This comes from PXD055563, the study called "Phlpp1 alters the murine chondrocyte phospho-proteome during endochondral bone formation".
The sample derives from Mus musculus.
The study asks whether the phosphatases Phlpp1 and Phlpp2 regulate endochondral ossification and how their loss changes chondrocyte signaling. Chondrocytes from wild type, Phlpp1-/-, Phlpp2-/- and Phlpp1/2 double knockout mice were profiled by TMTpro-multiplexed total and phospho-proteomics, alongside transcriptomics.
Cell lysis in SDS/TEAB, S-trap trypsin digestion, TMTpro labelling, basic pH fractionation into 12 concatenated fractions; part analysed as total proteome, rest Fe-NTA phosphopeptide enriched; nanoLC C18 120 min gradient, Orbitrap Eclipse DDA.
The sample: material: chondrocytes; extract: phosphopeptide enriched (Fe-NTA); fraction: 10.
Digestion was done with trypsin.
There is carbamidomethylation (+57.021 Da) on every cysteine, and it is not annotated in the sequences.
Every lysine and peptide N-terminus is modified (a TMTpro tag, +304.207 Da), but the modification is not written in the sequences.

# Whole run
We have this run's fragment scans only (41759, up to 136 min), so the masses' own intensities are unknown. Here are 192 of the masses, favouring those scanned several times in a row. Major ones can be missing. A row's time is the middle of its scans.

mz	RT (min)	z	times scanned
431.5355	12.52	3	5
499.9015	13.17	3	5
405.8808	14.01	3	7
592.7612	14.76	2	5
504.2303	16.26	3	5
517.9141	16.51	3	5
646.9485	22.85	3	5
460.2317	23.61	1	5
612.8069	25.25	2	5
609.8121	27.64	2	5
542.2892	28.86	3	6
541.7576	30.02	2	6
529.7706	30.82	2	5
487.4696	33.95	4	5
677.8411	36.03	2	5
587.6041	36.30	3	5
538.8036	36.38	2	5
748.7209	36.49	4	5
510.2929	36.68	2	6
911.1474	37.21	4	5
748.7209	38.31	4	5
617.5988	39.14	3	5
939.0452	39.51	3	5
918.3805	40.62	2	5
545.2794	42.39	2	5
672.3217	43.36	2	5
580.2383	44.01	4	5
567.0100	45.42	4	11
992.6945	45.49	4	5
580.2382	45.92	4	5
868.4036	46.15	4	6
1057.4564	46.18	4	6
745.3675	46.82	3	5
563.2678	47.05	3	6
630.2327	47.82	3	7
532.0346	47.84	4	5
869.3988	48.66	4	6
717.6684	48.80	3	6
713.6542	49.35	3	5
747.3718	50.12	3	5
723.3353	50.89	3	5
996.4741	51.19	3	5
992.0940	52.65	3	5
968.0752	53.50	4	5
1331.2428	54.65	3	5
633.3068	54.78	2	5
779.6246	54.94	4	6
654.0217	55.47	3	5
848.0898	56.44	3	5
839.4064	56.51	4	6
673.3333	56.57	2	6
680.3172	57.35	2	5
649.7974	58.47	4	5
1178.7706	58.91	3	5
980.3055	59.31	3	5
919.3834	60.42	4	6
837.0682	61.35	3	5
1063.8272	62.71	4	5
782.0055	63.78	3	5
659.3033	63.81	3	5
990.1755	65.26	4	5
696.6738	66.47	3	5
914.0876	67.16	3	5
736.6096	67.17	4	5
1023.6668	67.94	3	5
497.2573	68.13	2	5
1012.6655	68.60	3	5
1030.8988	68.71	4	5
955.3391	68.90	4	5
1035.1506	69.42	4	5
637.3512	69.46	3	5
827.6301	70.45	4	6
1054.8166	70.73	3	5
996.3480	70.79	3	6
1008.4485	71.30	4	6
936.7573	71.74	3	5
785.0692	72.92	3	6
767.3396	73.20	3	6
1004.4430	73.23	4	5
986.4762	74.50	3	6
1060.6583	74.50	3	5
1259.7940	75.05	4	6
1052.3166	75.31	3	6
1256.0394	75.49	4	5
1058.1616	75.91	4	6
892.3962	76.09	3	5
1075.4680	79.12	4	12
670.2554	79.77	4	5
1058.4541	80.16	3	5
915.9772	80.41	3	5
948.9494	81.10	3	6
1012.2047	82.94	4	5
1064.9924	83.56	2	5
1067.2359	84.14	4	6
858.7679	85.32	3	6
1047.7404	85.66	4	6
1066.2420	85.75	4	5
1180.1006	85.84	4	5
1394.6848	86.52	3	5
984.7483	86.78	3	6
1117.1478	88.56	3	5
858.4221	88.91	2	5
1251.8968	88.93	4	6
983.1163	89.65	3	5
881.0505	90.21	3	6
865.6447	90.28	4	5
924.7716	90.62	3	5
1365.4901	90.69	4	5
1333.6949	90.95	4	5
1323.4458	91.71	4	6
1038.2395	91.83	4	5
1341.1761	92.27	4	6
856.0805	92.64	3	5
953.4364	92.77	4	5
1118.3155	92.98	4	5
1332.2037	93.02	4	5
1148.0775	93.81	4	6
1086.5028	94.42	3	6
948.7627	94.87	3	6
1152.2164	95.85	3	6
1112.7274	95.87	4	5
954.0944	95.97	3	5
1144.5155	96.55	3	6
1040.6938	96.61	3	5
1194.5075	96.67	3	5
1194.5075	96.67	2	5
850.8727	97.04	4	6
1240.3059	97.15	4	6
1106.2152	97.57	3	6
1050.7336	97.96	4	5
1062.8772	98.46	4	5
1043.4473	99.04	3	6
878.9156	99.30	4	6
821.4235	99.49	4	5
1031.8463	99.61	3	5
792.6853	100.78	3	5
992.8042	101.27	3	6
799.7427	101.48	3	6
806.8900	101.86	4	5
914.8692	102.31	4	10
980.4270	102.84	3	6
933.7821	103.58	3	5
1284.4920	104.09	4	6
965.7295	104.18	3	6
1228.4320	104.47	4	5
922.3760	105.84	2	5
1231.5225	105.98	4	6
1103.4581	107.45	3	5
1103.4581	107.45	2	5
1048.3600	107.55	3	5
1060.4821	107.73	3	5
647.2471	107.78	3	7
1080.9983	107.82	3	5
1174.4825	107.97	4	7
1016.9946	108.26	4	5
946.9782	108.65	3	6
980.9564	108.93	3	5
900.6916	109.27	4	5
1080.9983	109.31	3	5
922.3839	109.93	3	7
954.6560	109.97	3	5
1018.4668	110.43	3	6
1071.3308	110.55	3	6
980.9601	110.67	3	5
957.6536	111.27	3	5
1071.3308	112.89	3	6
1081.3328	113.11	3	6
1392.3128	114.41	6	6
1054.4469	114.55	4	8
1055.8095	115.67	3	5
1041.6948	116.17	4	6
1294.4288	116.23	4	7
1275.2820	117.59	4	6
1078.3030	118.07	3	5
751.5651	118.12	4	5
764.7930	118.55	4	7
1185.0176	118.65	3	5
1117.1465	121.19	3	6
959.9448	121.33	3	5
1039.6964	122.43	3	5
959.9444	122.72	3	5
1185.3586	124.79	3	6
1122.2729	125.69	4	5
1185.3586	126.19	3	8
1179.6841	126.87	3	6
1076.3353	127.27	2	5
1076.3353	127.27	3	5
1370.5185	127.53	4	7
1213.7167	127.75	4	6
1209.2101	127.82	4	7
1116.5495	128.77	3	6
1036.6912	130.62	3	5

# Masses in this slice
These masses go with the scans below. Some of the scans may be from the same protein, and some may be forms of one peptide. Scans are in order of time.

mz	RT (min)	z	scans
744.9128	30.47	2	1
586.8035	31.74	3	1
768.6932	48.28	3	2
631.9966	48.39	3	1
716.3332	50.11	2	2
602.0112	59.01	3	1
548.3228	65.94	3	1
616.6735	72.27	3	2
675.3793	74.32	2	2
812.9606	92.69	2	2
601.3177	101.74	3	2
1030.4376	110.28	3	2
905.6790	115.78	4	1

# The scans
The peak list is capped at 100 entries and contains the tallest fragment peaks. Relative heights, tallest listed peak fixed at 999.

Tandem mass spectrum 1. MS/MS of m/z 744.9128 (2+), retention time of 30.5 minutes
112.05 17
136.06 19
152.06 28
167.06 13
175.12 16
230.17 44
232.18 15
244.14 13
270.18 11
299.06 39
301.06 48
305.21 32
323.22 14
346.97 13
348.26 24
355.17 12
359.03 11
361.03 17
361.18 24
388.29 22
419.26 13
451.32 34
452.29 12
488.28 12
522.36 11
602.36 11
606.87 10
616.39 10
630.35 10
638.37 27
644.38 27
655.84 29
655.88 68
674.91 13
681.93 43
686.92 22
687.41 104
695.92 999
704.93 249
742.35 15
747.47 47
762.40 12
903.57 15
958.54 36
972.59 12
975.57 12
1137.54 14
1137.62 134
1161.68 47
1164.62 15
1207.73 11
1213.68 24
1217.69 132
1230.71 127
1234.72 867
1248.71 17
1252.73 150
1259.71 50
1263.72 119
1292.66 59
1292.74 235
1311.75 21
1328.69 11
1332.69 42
Interpreted peaks: 695.92 -> p-H3PO4^2, 747.47 -> y4, 451.32 -> y1, 305.21 -> cleaved tag, 644.38 -> b3-H3PO4, 742.35 -> b3, 903.57 -> y5, 419.26 -> b1, 452.29 -> y5^2, 972.59 -> y6-H3PO4, 488.28 -> b2-H3PO4, 522.36 -> y2
Top hit: NS(+79.97)RPQAK (0.99)
Source protein: Coiled-coil domain-containing protein 9 (Ccdc9, Q8VC31)

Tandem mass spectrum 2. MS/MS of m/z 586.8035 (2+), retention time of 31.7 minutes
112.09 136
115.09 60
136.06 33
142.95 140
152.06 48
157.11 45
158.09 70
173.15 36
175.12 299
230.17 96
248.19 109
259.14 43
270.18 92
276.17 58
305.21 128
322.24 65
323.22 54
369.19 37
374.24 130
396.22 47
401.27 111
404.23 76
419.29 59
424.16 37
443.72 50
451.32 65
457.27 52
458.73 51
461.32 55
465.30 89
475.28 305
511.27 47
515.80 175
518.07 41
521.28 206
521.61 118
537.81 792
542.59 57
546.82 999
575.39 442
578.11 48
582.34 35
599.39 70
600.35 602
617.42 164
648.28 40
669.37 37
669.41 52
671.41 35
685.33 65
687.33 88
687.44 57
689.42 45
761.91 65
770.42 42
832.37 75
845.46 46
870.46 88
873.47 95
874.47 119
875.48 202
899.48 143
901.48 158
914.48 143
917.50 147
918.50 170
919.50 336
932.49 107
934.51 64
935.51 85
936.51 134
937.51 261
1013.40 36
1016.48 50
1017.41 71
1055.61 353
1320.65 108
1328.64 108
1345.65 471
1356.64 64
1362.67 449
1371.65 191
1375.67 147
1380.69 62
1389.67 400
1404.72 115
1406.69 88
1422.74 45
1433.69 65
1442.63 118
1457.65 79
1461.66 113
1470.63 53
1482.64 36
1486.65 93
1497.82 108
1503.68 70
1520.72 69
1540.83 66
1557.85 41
Interpreted peaks: 537.81 -> p-H3PO4^2, 600.35 -> y5, 475.28 -> b2-H3PO4, 175.12 -> y1, 112.09 -> immonium R-NH3, 305.21 -> cleaved tag, 404.23 -> y3, 158.09 -> y1-NH3, 276.17 -> y2, 157.11 -> y1-H2O, 259.14 -> y2-NH3, 669.37 -> y6-H3PO4, 582.34 -> y5-H2O, 671.41 -> b4-H3PO4
Top hit: TS(+79.97)PVQTR (0.95) or T(+79.97)SPVQTR (0.05)
Source protein: FAS-associated factor 1 (Faf1, P54731)

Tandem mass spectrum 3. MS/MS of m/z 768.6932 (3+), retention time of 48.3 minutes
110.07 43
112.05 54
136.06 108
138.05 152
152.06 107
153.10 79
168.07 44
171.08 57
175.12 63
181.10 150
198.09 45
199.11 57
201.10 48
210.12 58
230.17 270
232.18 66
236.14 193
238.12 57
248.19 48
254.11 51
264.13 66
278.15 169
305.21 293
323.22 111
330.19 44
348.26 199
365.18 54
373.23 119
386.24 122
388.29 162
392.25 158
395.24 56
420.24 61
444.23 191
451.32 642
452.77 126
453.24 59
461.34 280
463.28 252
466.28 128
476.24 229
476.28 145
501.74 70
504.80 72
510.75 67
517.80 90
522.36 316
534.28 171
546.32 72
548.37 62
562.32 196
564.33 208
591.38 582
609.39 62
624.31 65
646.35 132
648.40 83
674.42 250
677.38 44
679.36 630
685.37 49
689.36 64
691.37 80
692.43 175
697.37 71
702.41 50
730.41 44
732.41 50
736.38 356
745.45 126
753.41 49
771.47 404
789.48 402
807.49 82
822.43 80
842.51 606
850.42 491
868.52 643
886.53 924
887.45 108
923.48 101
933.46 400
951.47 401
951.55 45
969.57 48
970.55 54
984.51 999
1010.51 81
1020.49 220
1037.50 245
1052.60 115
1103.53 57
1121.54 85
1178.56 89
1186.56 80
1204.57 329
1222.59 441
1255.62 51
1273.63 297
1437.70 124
Interpreted peaks: 984.51 -> y6, 886.53 -> y6-H3PO4, 451.32 -> y1, 679.36 -> b4, 591.38 -> y3-H3PO4, 850.42 -> b6, 1222.59 -> b10-H3PO4, 789.48 -> y5-H3PO4, 951.47 -> b7, 933.46 -> b7-H2O, 736.38 -> b5, 522.36 -> y2, 305.21 -> cleaved tag, 463.28 -> b2, 1020.49 -> b8-H2O, 564.33 -> b3, 444.23 -> y5^2, 692.43 -> y4-H3PO4, 534.28 -> y7-H3PO4^2, 392.25 -> b1, 181.10 -> int(PT-H2O), 887.45 -> y5, 923.48 -> a7, 1121.54 -> b9-H2O, 822.43 -> a6, 546.32 -> b3-H2O, 689.36 -> y3, 199.11 -> int(PT), 395.24 -> y5-H3PO4^2, 1255.62 -> y9-H3PO4
Top hit: SATDGNTSTT(+79.97)PPTS(+79.97)AK (0.65) or SATDGNTS(+79.97)TTPPTS(+79.97)AK (0.15) or SATDGNTSTT(+79.97)PPT(+79.97)SAK (0.05) or SATDGNTST(+79.97)TPPTS(+79.97)AK (0.05)
Source protein: Cullin-4B (Cul4b, A2A432)

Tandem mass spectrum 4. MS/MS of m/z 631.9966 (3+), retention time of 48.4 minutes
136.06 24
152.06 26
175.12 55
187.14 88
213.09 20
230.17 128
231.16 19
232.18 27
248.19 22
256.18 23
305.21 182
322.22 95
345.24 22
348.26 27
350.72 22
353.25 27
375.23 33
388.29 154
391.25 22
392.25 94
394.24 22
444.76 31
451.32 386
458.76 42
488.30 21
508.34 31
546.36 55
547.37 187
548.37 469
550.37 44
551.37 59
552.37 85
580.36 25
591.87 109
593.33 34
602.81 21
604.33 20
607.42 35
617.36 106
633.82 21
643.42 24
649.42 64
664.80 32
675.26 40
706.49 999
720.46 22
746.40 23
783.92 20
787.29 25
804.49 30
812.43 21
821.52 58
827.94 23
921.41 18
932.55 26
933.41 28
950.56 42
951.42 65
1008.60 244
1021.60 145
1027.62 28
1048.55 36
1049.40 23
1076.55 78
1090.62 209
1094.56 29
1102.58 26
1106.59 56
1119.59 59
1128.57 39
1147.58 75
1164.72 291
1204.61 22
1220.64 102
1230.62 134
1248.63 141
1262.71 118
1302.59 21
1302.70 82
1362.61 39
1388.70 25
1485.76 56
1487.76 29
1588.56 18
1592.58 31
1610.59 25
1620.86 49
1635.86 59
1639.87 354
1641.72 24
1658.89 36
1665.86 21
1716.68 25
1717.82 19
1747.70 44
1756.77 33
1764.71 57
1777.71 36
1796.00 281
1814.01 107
Interpreted peaks: 548.37 -> y2, 451.32 -> y1, 305.21 -> cleaved tag, 1248.63 -> b9-H3PO4, 322.22 -> b3-H3PO4^2, 1076.55 -> b7-H3PO4, 1147.58 -> b8-H3PO4, 649.42 -> y3, 458.76 -> b6-H3PO4^2, 664.80 -> b9-H2O^2, 643.42 -> b3-H3PO4, 394.24 -> b5-H3PO4^2, 350.72 -> b4-H3PO4^2, 720.46 -> y4, 231.16 -> b1^2
Top hit: RIS(+79.97)GSECATPK (0.95)
Source protein: Transcription initiation factor TFIID subunit 3 (Taf3, Q5HZG4)

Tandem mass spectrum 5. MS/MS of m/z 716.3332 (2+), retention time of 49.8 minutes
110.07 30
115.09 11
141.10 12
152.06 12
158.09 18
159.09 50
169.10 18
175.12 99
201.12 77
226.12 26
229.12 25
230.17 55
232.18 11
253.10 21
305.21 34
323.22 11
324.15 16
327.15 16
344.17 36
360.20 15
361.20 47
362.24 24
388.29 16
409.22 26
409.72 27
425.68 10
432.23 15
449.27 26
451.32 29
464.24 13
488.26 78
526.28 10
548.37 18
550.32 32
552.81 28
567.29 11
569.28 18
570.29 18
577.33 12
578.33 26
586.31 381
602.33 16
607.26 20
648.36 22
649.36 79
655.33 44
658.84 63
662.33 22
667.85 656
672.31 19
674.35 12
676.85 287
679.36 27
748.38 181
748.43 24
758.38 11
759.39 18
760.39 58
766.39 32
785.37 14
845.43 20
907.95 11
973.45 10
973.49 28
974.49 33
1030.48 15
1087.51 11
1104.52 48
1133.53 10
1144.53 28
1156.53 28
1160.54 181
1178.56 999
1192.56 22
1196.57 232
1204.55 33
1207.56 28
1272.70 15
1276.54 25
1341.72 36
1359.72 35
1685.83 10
Interpreted peaks: 586.31 -> y4, 748.38 -> b5-H3PO4, 175.12 -> y1, 159.09 -> immonium W, 361.20 -> y2, 655.33 -> y5-H3PO4, 344.17 -> y2-NH3, 305.21 -> cleaved tag, 974.49 -> b7-H3PO4 isotope, 550.32 -> b3, 973.49 -> b7-H3PO4, 679.36 -> b4, 449.27 -> b2, 362.24 -> b1, 845.43 -> b6-H3PO4, 158.09 -> y1-NH3, 569.28 -> y4-NH3
Top hit: GSTES(+79.97)PQWR (0.99)
Source protein: AF4/FMR2 family member 1 (Aff1, O88573)

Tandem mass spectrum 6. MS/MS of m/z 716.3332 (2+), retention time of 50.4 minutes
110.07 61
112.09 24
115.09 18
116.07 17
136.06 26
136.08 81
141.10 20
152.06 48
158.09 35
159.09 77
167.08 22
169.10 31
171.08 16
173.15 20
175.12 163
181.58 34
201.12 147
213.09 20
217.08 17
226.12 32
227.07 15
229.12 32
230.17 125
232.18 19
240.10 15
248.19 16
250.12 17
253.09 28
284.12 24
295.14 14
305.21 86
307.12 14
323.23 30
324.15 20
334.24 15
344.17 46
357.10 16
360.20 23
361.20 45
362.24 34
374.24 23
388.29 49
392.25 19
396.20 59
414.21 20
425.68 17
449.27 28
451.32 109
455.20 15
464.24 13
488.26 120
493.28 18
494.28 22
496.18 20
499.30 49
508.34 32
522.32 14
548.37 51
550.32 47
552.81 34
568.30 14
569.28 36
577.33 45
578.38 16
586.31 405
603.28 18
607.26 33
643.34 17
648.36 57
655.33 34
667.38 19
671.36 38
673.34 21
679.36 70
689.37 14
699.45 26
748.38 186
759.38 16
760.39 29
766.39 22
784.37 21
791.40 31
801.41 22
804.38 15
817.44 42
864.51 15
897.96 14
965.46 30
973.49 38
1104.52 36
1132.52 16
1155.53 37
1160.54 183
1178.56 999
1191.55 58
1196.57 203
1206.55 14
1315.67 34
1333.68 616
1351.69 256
The same precursor as scan 5. Shared peaks include scan 5's b1, b2, b3, b4, y1, y2 and y4.
Interpreted peaks: 586.31 -> y4, 748.38 -> b5-H3PO4, 175.12 -> y1, 305.21 -> cleaved tag, 159.09 -> immonium W, 679.36 -> b4, 550.32 -> b3, 344.17 -> y2-NH3, 361.20 -> y2, 973.49 -> b7-H3PO4, 569.28 -> y4-NH3, 158.09 -> y1-NH3, 655.33 -> y5-H3PO4, 362.24 -> b1, 449.27 -> b2, 112.09 -> immonium R-NH3, 784.37 -> y6-H3PO4, 334.24 -> a1, 568.30 -> y4-H2O, 522.32 -> a3
Top hit: GSTES(+79.97)PQWR (0.99)
Source protein: AF4/FMR2 family member 1 (Aff1, O88573)

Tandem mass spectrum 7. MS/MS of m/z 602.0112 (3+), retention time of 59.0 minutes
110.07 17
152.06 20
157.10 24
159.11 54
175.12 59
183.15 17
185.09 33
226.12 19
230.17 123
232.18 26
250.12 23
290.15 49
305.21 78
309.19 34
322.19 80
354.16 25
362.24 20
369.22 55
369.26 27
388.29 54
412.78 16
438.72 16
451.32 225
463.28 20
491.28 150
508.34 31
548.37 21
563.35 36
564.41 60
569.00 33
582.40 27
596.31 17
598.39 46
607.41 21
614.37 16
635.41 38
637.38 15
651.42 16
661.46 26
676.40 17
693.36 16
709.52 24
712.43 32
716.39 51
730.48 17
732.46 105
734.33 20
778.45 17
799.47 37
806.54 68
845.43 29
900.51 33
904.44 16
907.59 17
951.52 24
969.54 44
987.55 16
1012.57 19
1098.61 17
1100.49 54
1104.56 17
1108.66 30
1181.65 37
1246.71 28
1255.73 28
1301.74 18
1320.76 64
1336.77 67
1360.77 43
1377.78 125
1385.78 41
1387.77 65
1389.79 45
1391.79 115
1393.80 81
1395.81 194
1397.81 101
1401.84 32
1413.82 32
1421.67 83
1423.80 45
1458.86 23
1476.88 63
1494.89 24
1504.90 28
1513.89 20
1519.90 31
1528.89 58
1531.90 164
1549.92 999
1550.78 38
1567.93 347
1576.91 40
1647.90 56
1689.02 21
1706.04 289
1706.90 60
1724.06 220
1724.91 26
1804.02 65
Interpreted peaks: 451.32 -> y1, 305.21 -> cleaved tag, 806.54 -> b2-H3PO4, 1804.02 -> p, 598.39 -> y2, 969.54 -> y6-H3PO4, 799.47 -> y4, 900.51 -> y5, 712.43 -> y3, 1108.66 -> b5-H3PO4, 1255.73 -> b6-H3PO4, 369.26 -> b1^2, 709.52 -> a1, 907.59 -> b3-H3PO4, 987.55 -> b3-H2O
Top hit: KS(+79.97)TSNFK (0.80) or KST(+79.97)SNFK (0.10)
Source protein: Arf-GAP with GTPase, ANK repeat and PH domain-containing protein 1 (Agap1, E9Q3K3)

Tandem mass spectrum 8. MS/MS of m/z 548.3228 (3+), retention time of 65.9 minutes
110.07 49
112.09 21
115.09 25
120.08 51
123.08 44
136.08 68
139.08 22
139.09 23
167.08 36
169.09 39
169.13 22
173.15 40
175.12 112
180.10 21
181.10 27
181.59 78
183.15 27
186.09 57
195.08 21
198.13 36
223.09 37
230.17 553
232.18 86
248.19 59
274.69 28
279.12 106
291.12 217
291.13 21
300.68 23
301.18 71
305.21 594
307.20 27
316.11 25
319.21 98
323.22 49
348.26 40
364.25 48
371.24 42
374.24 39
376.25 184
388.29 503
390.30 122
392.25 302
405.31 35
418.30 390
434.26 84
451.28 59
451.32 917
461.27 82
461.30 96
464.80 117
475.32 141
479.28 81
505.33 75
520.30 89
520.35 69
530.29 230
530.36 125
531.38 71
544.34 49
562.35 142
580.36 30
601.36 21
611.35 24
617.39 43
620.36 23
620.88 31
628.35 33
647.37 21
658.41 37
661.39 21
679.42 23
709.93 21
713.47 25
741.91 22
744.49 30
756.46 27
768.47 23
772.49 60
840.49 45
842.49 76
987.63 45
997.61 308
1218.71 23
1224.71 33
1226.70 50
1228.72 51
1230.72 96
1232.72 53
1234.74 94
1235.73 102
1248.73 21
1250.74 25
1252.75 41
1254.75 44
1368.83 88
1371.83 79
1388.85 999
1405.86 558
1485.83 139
Interpreted peaks: 451.32 -> y1, 305.21 -> cleaved tag, 418.30 -> b1, 997.61 -> b7-H3PO4, 562.35 -> b3, 475.32 -> b2, 530.36 -> y2-H2O, 390.30 -> a1, 464.80 -> b6^2, 772.49 -> b5, 544.34 -> b3-H2O, 617.39 -> y3-H3PO4, 744.49 -> a5, 274.69 -> y2^2, 112.09 -> immonium R-NH3
Top hit: LGSPIRS(+79.97)PK (0.99)
Source protein: Transcription initiation factor TFIID subunit 3 (Taf3, Q5HZG4)

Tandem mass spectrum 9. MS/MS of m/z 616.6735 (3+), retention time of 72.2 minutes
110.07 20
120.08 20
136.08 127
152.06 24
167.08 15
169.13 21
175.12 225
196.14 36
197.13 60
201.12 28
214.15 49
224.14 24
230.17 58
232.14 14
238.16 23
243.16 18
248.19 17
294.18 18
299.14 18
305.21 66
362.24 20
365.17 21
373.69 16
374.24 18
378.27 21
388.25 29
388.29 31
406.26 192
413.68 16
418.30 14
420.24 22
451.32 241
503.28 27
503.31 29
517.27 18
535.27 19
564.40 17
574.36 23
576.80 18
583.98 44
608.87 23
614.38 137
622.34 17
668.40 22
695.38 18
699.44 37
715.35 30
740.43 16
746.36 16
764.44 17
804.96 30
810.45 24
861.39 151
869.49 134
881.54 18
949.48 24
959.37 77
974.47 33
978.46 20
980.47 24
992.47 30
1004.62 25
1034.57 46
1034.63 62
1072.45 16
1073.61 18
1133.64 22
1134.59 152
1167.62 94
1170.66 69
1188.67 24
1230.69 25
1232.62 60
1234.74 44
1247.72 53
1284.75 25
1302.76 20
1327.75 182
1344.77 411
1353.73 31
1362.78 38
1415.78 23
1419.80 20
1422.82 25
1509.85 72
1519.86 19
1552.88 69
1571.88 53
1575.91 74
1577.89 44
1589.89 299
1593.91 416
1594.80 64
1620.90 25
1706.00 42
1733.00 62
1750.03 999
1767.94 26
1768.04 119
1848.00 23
Interpreted peaks: 1344.77 -> y12-H3PO4, 175.12 -> y1, 406.26 -> b1, 869.49 -> y7, 1575.91 -> b12-H3PO4, 305.21 -> cleaved tag, 1247.72 -> y11-H3PO4, 699.44 -> b4, 503.31 -> b2, 1848.00 -> p, 378.27 -> a1, 881.54 -> b6-H3PO4, 517.27 -> y4
Top hit: TPPVLS(+79.97)PVRVQDR (0.99)
Source protein: Transcription initiation factor TFIID subunit 3 (Taf3, Q5HZG4)

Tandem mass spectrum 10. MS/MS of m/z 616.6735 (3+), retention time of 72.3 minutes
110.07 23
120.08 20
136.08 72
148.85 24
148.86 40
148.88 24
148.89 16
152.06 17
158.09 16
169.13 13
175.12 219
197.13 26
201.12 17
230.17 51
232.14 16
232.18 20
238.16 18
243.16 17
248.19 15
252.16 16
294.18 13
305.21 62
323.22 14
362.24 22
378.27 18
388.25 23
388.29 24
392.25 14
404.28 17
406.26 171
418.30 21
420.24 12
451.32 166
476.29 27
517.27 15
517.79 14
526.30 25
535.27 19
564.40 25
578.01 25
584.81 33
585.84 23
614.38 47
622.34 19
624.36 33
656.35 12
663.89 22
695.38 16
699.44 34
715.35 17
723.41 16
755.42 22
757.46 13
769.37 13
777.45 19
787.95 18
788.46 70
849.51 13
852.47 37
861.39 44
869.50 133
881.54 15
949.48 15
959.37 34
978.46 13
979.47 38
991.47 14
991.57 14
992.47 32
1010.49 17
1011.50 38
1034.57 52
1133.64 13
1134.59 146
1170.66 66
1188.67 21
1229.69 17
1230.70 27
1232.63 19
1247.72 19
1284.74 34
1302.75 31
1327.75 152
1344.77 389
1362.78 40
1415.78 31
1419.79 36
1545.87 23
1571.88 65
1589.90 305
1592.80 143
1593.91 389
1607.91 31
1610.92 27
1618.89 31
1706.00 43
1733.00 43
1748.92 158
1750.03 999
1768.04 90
Same precursor as scan 9 and at about the same time. The peaks in common include scan 9's b1, b4, y1, y4 and y7.
Interpreted peaks: 1344.77 -> y12-H3PO4, 175.12 -> y1, 406.26 -> b1, 869.50 -> y7, 788.46 -> b12-H3PO4^2, 305.21 -> cleaved tag, 852.47 -> y7-NH3, 699.44 -> b4, 624.36 -> y11-H3PO4^2, 526.30 -> y9-H3PO4^2, 1247.72 -> y11-H3PO4, 378.27 -> a1, 695.38 -> int(PVRVQD), 158.09 -> y1-NH3, 881.54 -> b6-H3PO4, 517.27 -> y4, 294.18 -> int(PPV), 656.35 -> y5-NH3
Top hit: TPPVLS(+79.97)PVRVQDR (0.99)
Source protein: Transcription initiation factor TFIID subunit 3 (Taf3, Q5HZG4)

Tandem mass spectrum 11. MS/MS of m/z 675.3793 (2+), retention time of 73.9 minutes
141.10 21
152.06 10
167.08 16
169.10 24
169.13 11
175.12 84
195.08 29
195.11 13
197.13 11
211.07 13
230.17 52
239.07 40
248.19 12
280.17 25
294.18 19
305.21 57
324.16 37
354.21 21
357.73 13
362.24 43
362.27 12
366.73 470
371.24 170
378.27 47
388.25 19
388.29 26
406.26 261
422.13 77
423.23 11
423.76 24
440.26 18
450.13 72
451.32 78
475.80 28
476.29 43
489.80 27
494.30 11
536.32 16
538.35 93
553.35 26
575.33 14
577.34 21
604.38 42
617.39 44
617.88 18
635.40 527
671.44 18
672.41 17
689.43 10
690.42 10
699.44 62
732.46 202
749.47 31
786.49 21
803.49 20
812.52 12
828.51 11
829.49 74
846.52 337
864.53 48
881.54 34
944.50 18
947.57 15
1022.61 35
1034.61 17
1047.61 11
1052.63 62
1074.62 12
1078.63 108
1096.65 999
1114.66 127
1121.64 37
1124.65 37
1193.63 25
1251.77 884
Against scan 9, the neutral mass is about 498.25 Da lighter. The peaks in common include that scan's b1, b4 and y1. Shifted by that mass: that scan's y7 to 371.24 (y3 here).
Interpreted peaks: 846.52 -> y8-H3PO4, 406.26 -> b1, 371.24 -> y3, 175.12 -> y1, 699.44 -> b4, 305.21 -> cleaved tag, 378.27 -> a1, 881.54 -> b6-H3PO4, 749.47 -> y7-H3PO4, 553.35 -> y5-H3PO4, 423.76 -> y8-H3PO4^2, 354.21 -> y3-NH3, 671.44 -> a4, 440.26 -> y4-H3PO4, 944.50 -> y8, 812.52 -> b5
Top hit: TPPVLS(+79.97)PVR (0.99)
Source protein: Transcription initiation factor TFIID subunit 3 (Taf3, Q5HZG4)

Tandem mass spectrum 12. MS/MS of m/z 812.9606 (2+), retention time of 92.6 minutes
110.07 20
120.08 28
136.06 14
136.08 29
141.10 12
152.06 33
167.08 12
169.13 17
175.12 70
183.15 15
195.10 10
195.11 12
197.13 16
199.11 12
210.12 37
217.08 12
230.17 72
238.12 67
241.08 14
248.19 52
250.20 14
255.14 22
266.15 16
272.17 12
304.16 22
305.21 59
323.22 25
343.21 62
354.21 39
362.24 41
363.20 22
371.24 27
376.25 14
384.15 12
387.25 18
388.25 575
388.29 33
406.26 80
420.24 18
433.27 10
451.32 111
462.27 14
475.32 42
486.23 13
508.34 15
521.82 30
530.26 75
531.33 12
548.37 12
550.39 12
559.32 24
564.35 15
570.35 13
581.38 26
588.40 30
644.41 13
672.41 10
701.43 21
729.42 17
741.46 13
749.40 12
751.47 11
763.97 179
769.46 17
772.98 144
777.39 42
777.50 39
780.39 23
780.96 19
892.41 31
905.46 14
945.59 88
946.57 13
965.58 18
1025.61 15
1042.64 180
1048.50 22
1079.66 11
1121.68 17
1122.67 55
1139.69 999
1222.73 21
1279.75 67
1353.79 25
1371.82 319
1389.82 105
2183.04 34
Interpreted peaks: 1139.69 -> y11, 1042.64 -> y10, 763.97 -> p-H3PO4^2, 945.59 -> y9, 175.12 -> y1, 305.21 -> cleaved tag, 1122.67 -> y11-NH3, 777.39 -> b4, 777.50 -> y7, 354.21 -> y3-NH3, 521.82 -> y10^2, 371.24 -> y3, 581.38 -> y5, 559.32 -> int(PPPAPV), 363.20 -> int(PPPA), 266.15 -> int(PPA), 1025.61 -> y10-NH3, 564.35 -> y5-NH3, 462.27 -> int(PPAPV), 946.57 -> b7-H3PO4, 570.35 -> y11^2, 486.23 -> b1
Top hit: T(+79.97)PPPAPVPIPVR (0.95)
Source protein: Transcription initiation factor TFIID subunit 3 (Taf3, Q5HZG4)

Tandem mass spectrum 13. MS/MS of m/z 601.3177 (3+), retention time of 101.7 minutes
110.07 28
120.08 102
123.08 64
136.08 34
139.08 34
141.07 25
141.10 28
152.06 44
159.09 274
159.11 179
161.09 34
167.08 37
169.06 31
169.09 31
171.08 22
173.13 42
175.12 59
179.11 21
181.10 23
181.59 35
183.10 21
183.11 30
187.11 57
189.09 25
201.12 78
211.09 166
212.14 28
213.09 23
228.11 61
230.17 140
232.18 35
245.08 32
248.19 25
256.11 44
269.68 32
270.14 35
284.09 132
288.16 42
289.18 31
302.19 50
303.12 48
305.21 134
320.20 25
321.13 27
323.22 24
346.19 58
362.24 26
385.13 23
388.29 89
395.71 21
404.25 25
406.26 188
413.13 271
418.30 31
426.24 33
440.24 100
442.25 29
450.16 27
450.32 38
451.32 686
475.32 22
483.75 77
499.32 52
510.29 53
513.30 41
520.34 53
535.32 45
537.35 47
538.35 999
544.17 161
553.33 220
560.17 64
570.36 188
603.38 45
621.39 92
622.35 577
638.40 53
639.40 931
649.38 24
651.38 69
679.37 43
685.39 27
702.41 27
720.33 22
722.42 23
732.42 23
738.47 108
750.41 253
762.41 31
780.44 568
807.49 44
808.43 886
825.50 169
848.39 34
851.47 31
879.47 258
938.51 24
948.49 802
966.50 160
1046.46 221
Interpreted peaks: 538.35 -> y2, 639.40 -> y3, 808.43 -> b4-H3PO4, 451.32 -> y1, 622.35 -> b3-H3PO4, 159.09 -> immonium W, 879.47 -> b5-H3PO4, 1046.46 -> b6-H2O, 553.33 -> b2, 406.26 -> b1, 159.11 -> int(SV-CO), 825.50 -> y5, 966.50 -> b6-H3PO4, 305.21 -> cleaved tag, 738.47 -> y4, 120.08 -> immonium F, 621.39 -> y3-H2O, 201.12 -> int(VT), 187.11 -> int(SV), 520.34 -> y2-H2O, 535.32 -> b2-H2O, 807.49 -> y5-H2O, 288.16 -> int(SVT), 173.13 -> int(VT-CO), 270.14 -> int(SVT-H2O), 161.09 -> int(TS-CO), 269.68 -> y2^2, 183.11 -> int(VT-H2O), 320.20 -> y3^2, 404.25 -> y5-H2O^2, 189.09 -> int(TS), 720.33 -> b3, 171.08 -> int(TS-H2O)
Top hit: TFS(+79.97)WASVTSK (0.99)
Source protein: Ras GTPase-activating protein-binding protein 1 (G3bp1, P97855)

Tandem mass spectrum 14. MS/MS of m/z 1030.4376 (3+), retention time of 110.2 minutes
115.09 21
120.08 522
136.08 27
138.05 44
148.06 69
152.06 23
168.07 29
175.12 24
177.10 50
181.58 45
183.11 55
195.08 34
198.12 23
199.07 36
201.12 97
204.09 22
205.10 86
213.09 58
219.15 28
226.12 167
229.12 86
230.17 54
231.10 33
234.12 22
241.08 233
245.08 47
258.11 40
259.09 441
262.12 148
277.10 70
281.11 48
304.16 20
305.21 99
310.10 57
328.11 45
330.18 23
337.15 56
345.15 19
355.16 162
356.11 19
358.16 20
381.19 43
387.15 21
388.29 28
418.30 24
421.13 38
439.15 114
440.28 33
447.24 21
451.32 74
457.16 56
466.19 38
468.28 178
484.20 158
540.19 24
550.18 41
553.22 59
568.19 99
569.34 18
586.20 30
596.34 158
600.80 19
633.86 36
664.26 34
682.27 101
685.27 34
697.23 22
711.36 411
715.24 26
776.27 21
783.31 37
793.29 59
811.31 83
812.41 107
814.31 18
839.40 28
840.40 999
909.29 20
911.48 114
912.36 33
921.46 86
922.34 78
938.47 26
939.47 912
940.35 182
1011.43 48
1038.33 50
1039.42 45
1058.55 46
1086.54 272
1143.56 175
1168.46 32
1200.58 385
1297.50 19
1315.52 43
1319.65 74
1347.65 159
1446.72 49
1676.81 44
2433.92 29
Interpreted peaks: 840.40 -> b4, 939.47 -> b5, 120.08 -> immonium F, 259.09 -> y2-H2O, 711.36 -> b3, 1200.58 -> b8, 1086.54 -> b6, 468.28 -> b1, 1143.56 -> b7, 226.12 -> int(PQ), 355.16 -> int(EPQ), 1347.65 -> b9, 596.34 -> b2, 484.20 -> int(EPQE), 262.12 -> int(FGG), 911.48 -> a5, 812.41 -> a4, 305.21 -> cleaved tag, 201.12 -> int(VT), 229.12 -> int(EV), 205.10 -> int(FG), 921.46 -> b5-H2O, 1319.65 -> a9, 277.10 -> y2, 148.06 -> y1, 213.09 -> int(TE-H2O), 337.15 -> int(EPQ-H2O), 183.11 -> int(VT-H2O), 177.10 -> int(FG-CO), 1446.72 -> b10, 245.08 -> int(DE), 1058.55 -> a6, 1676.81 -> b12, 1315.52 -> y11-H3PO4, 258.11 -> int(QE), 440.28 -> a1, 231.10 -> int(TE), 136.08 -> immonium Y, 198.12 -> int(PQ-CO), 387.15 -> int(QEE), 304.16 -> int(VFG), 358.16 -> y3-H2O
Top hit: YQDEVFGGFVTEPQEES(+79.97)EEEVEE (0.98)
Source protein: Ras GTPase-activating protein-binding protein 1 (G3bp1, P97855)

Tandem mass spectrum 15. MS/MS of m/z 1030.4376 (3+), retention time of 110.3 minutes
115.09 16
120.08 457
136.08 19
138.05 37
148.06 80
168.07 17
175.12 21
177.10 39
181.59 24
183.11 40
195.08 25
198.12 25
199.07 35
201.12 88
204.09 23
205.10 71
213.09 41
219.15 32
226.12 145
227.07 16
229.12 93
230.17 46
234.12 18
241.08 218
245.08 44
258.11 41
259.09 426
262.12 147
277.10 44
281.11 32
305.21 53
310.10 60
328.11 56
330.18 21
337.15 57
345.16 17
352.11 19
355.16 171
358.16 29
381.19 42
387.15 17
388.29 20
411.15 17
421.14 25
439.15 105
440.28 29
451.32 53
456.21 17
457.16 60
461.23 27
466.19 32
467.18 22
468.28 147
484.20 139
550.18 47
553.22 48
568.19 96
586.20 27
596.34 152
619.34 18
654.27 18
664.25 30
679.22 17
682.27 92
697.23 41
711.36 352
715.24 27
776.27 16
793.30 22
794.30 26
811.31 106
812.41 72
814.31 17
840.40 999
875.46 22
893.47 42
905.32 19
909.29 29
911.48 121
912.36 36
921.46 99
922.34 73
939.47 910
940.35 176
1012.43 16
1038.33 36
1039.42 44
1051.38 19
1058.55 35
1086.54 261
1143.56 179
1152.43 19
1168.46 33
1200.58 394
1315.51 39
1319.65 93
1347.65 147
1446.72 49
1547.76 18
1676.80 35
Same precursor as scan 14 and at about the same time. Shared peaks include that scan's b6, b7, b8, b9, b10, b12, y1 and y2.
Interpreted peaks: 840.40 -> b4, 939.47 -> b5, 120.08 -> immonium F, 259.09 -> y2-H2O, 1200.58 -> b8, 711.36 -> b3, 1086.54 -> b6, 1143.56 -> b7, 355.16 -> int(EPQ), 596.34 -> b2, 1347.65 -> b9, 262.12 -> int(FGG), 468.28 -> b1, 226.12 -> int(PQ), 484.20 -> int(EPQE), 911.48 -> a5, 921.46 -> b5-H2O, 229.12 -> int(EV), 1319.65 -> a9, 201.12 -> int(VT), 148.06 -> y1, 812.41 -> a4, 205.10 -> int(FG), 337.15 -> int(EPQ-H2O), 305.21 -> cleaved tag, 1446.72 -> b10, 245.08 -> int(DE), 277.10 -> y2, 258.11 -> int(QE), 183.11 -> int(VT-H2O), 1315.51 -> y11-H3PO4, 177.10 -> int(FG-CO), 1676.80 -> b12, 1058.55 -> a6, 358.16 -> y3-H2O, 440.28 -> a1, 198.12 -> int(PQ-CO), 136.08 -> immonium Y, 1547.76 -> b11, 387.15 -> int(QEE), 456.21 -> int(TEPQ), 227.07 -> int(DE-H2O)
Top hit: YQDEVFGGFVTEPQEES(+79.97)EEEVEE (0.99)
Source protein: Ras GTPase-activating protein-binding protein 1 (G3bp1, P97855)

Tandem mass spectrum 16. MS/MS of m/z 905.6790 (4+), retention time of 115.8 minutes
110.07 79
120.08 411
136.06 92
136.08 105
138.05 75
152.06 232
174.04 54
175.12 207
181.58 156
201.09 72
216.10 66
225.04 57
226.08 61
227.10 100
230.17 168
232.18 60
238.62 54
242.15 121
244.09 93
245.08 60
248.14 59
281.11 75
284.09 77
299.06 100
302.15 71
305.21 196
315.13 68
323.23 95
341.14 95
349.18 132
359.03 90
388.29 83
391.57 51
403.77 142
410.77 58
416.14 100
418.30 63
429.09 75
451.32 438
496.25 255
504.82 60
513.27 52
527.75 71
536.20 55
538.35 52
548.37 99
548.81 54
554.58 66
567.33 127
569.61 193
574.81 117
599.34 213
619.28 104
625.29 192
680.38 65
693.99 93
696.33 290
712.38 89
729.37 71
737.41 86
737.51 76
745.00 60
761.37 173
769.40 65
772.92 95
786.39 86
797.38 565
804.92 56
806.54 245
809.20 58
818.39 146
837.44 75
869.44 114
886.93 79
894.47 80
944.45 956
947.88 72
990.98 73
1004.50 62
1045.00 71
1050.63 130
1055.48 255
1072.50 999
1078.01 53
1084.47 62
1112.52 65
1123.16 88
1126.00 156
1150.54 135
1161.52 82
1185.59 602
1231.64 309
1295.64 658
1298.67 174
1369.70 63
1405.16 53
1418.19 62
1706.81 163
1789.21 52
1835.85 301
Interpreted peaks: 1072.50 -> y9, 944.45 -> y8, 1295.64 -> b5, 1185.59 -> y10, 797.38 -> y7, 120.08 -> immonium F, 1231.64 -> b5-CH4SO, 1835.85 -> b10, 696.33 -> y6, 496.25 -> y4, 1055.48 -> y9-NH3, 806.54 -> b2-H3PO4, 599.34 -> b5-H3PO4^2, 175.12 -> y1, 305.21 -> cleaved tag, 625.29 -> y5, 1298.67 -> y11, 761.37 -> b7^2, 1706.81 -> b9, 1126.00 -> b14^2, 818.39 -> b8^2, 403.77 -> b2-H3PO4^2, 349.18 -> y3, 1050.63 -> b4-H3PO4, 242.15 -> int(LQ), 574.81 -> b4^2, 869.44 -> b10-H3PO4^2, 416.14 -> int(NEGD), 227.10 -> int(PE), 341.14 -> int(PEN), 244.09 -> int(EN), 712.38 -> b7-H3PO4^2, 1161.52 -> b15^2, 737.51 -> b1, 990.98 -> b12-H3PO4^2, 201.09 -> int(AE), 527.75 -> y9-H2O^2, 315.13 -> int(ENA), 216.10 -> int(EN-CO), 769.40 -> b8-H3PO4^2, 1112.52 -> b15-H3PO4^2, 1369.70 -> y12, 226.08 -> int(EN-H2O), 804.92 -> b9-H3PO4^2
Top hit: KS(+79.97)PM(+15.99)M(+15.99)PENAENEGDALLQFTAEFSSR (0.99)
Source protein: FAS-associated factor 1 (Faf1, P54731)

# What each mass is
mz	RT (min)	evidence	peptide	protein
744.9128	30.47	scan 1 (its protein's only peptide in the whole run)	NS(+79.97)RPQAK	Ccdc9 (rests on one peptide)
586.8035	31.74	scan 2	TS(+79.97)PVQTR (site uncertain)	Faf1
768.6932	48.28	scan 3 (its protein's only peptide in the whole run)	SATDGNTSTT(+79.97)PPTS(+79.97)AK (site uncertain)	Cul4b (rests on one peptide)
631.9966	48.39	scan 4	RIS(+79.97)GSECATPK	Taf3
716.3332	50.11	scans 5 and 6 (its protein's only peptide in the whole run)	GSTES(+79.97)PQWR	Aff1 (rests on one peptide)
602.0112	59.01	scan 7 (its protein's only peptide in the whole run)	KS(+79.97)TSNFK (site uncertain)	Agap1 (rests on one peptide)
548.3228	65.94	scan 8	LGSPIRS(+79.97)PK	Taf3
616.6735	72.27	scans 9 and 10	TPPVLS(+79.97)PVRVQDR	Taf3
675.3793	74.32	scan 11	TPPVLS(+79.97)PVR	Taf3
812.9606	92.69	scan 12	T(+79.97)PPPAPVPIPVR	Taf3
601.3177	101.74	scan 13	TFS(+79.97)WASVTSK	G3bp1
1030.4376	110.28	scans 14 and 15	YQDEVFGGFVTEPQEES(+79.97)EEEVEE	G3bp1
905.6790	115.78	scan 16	KS(+79.97)PM(+15.99)M(+15.99)PENAENEGDALLQFTAEFSSR	Faf1

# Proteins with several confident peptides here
- Scans 2 and 16: 2 peptides of FAS-associated factor 1 (Faf1, P54731). These scans cover residues 268-274 and 318-343 of its 649 residues.
- Scans 4, 8, 9, 10, 11 and 12: 5 peptides of Transcription initiation factor TFIID subunit 3 (Taf3, Q5HZG4). These scans cover residues 224-236, 295-303, 426-436 and 797-808 of its 932 residues.
- Scans 13, 14 and 15: 2 peptides of Ras GTPase-activating protein-binding protein 1 (G3bp1, P97855). These scans cover residues 133-155 and 246-255 of its 465 residues.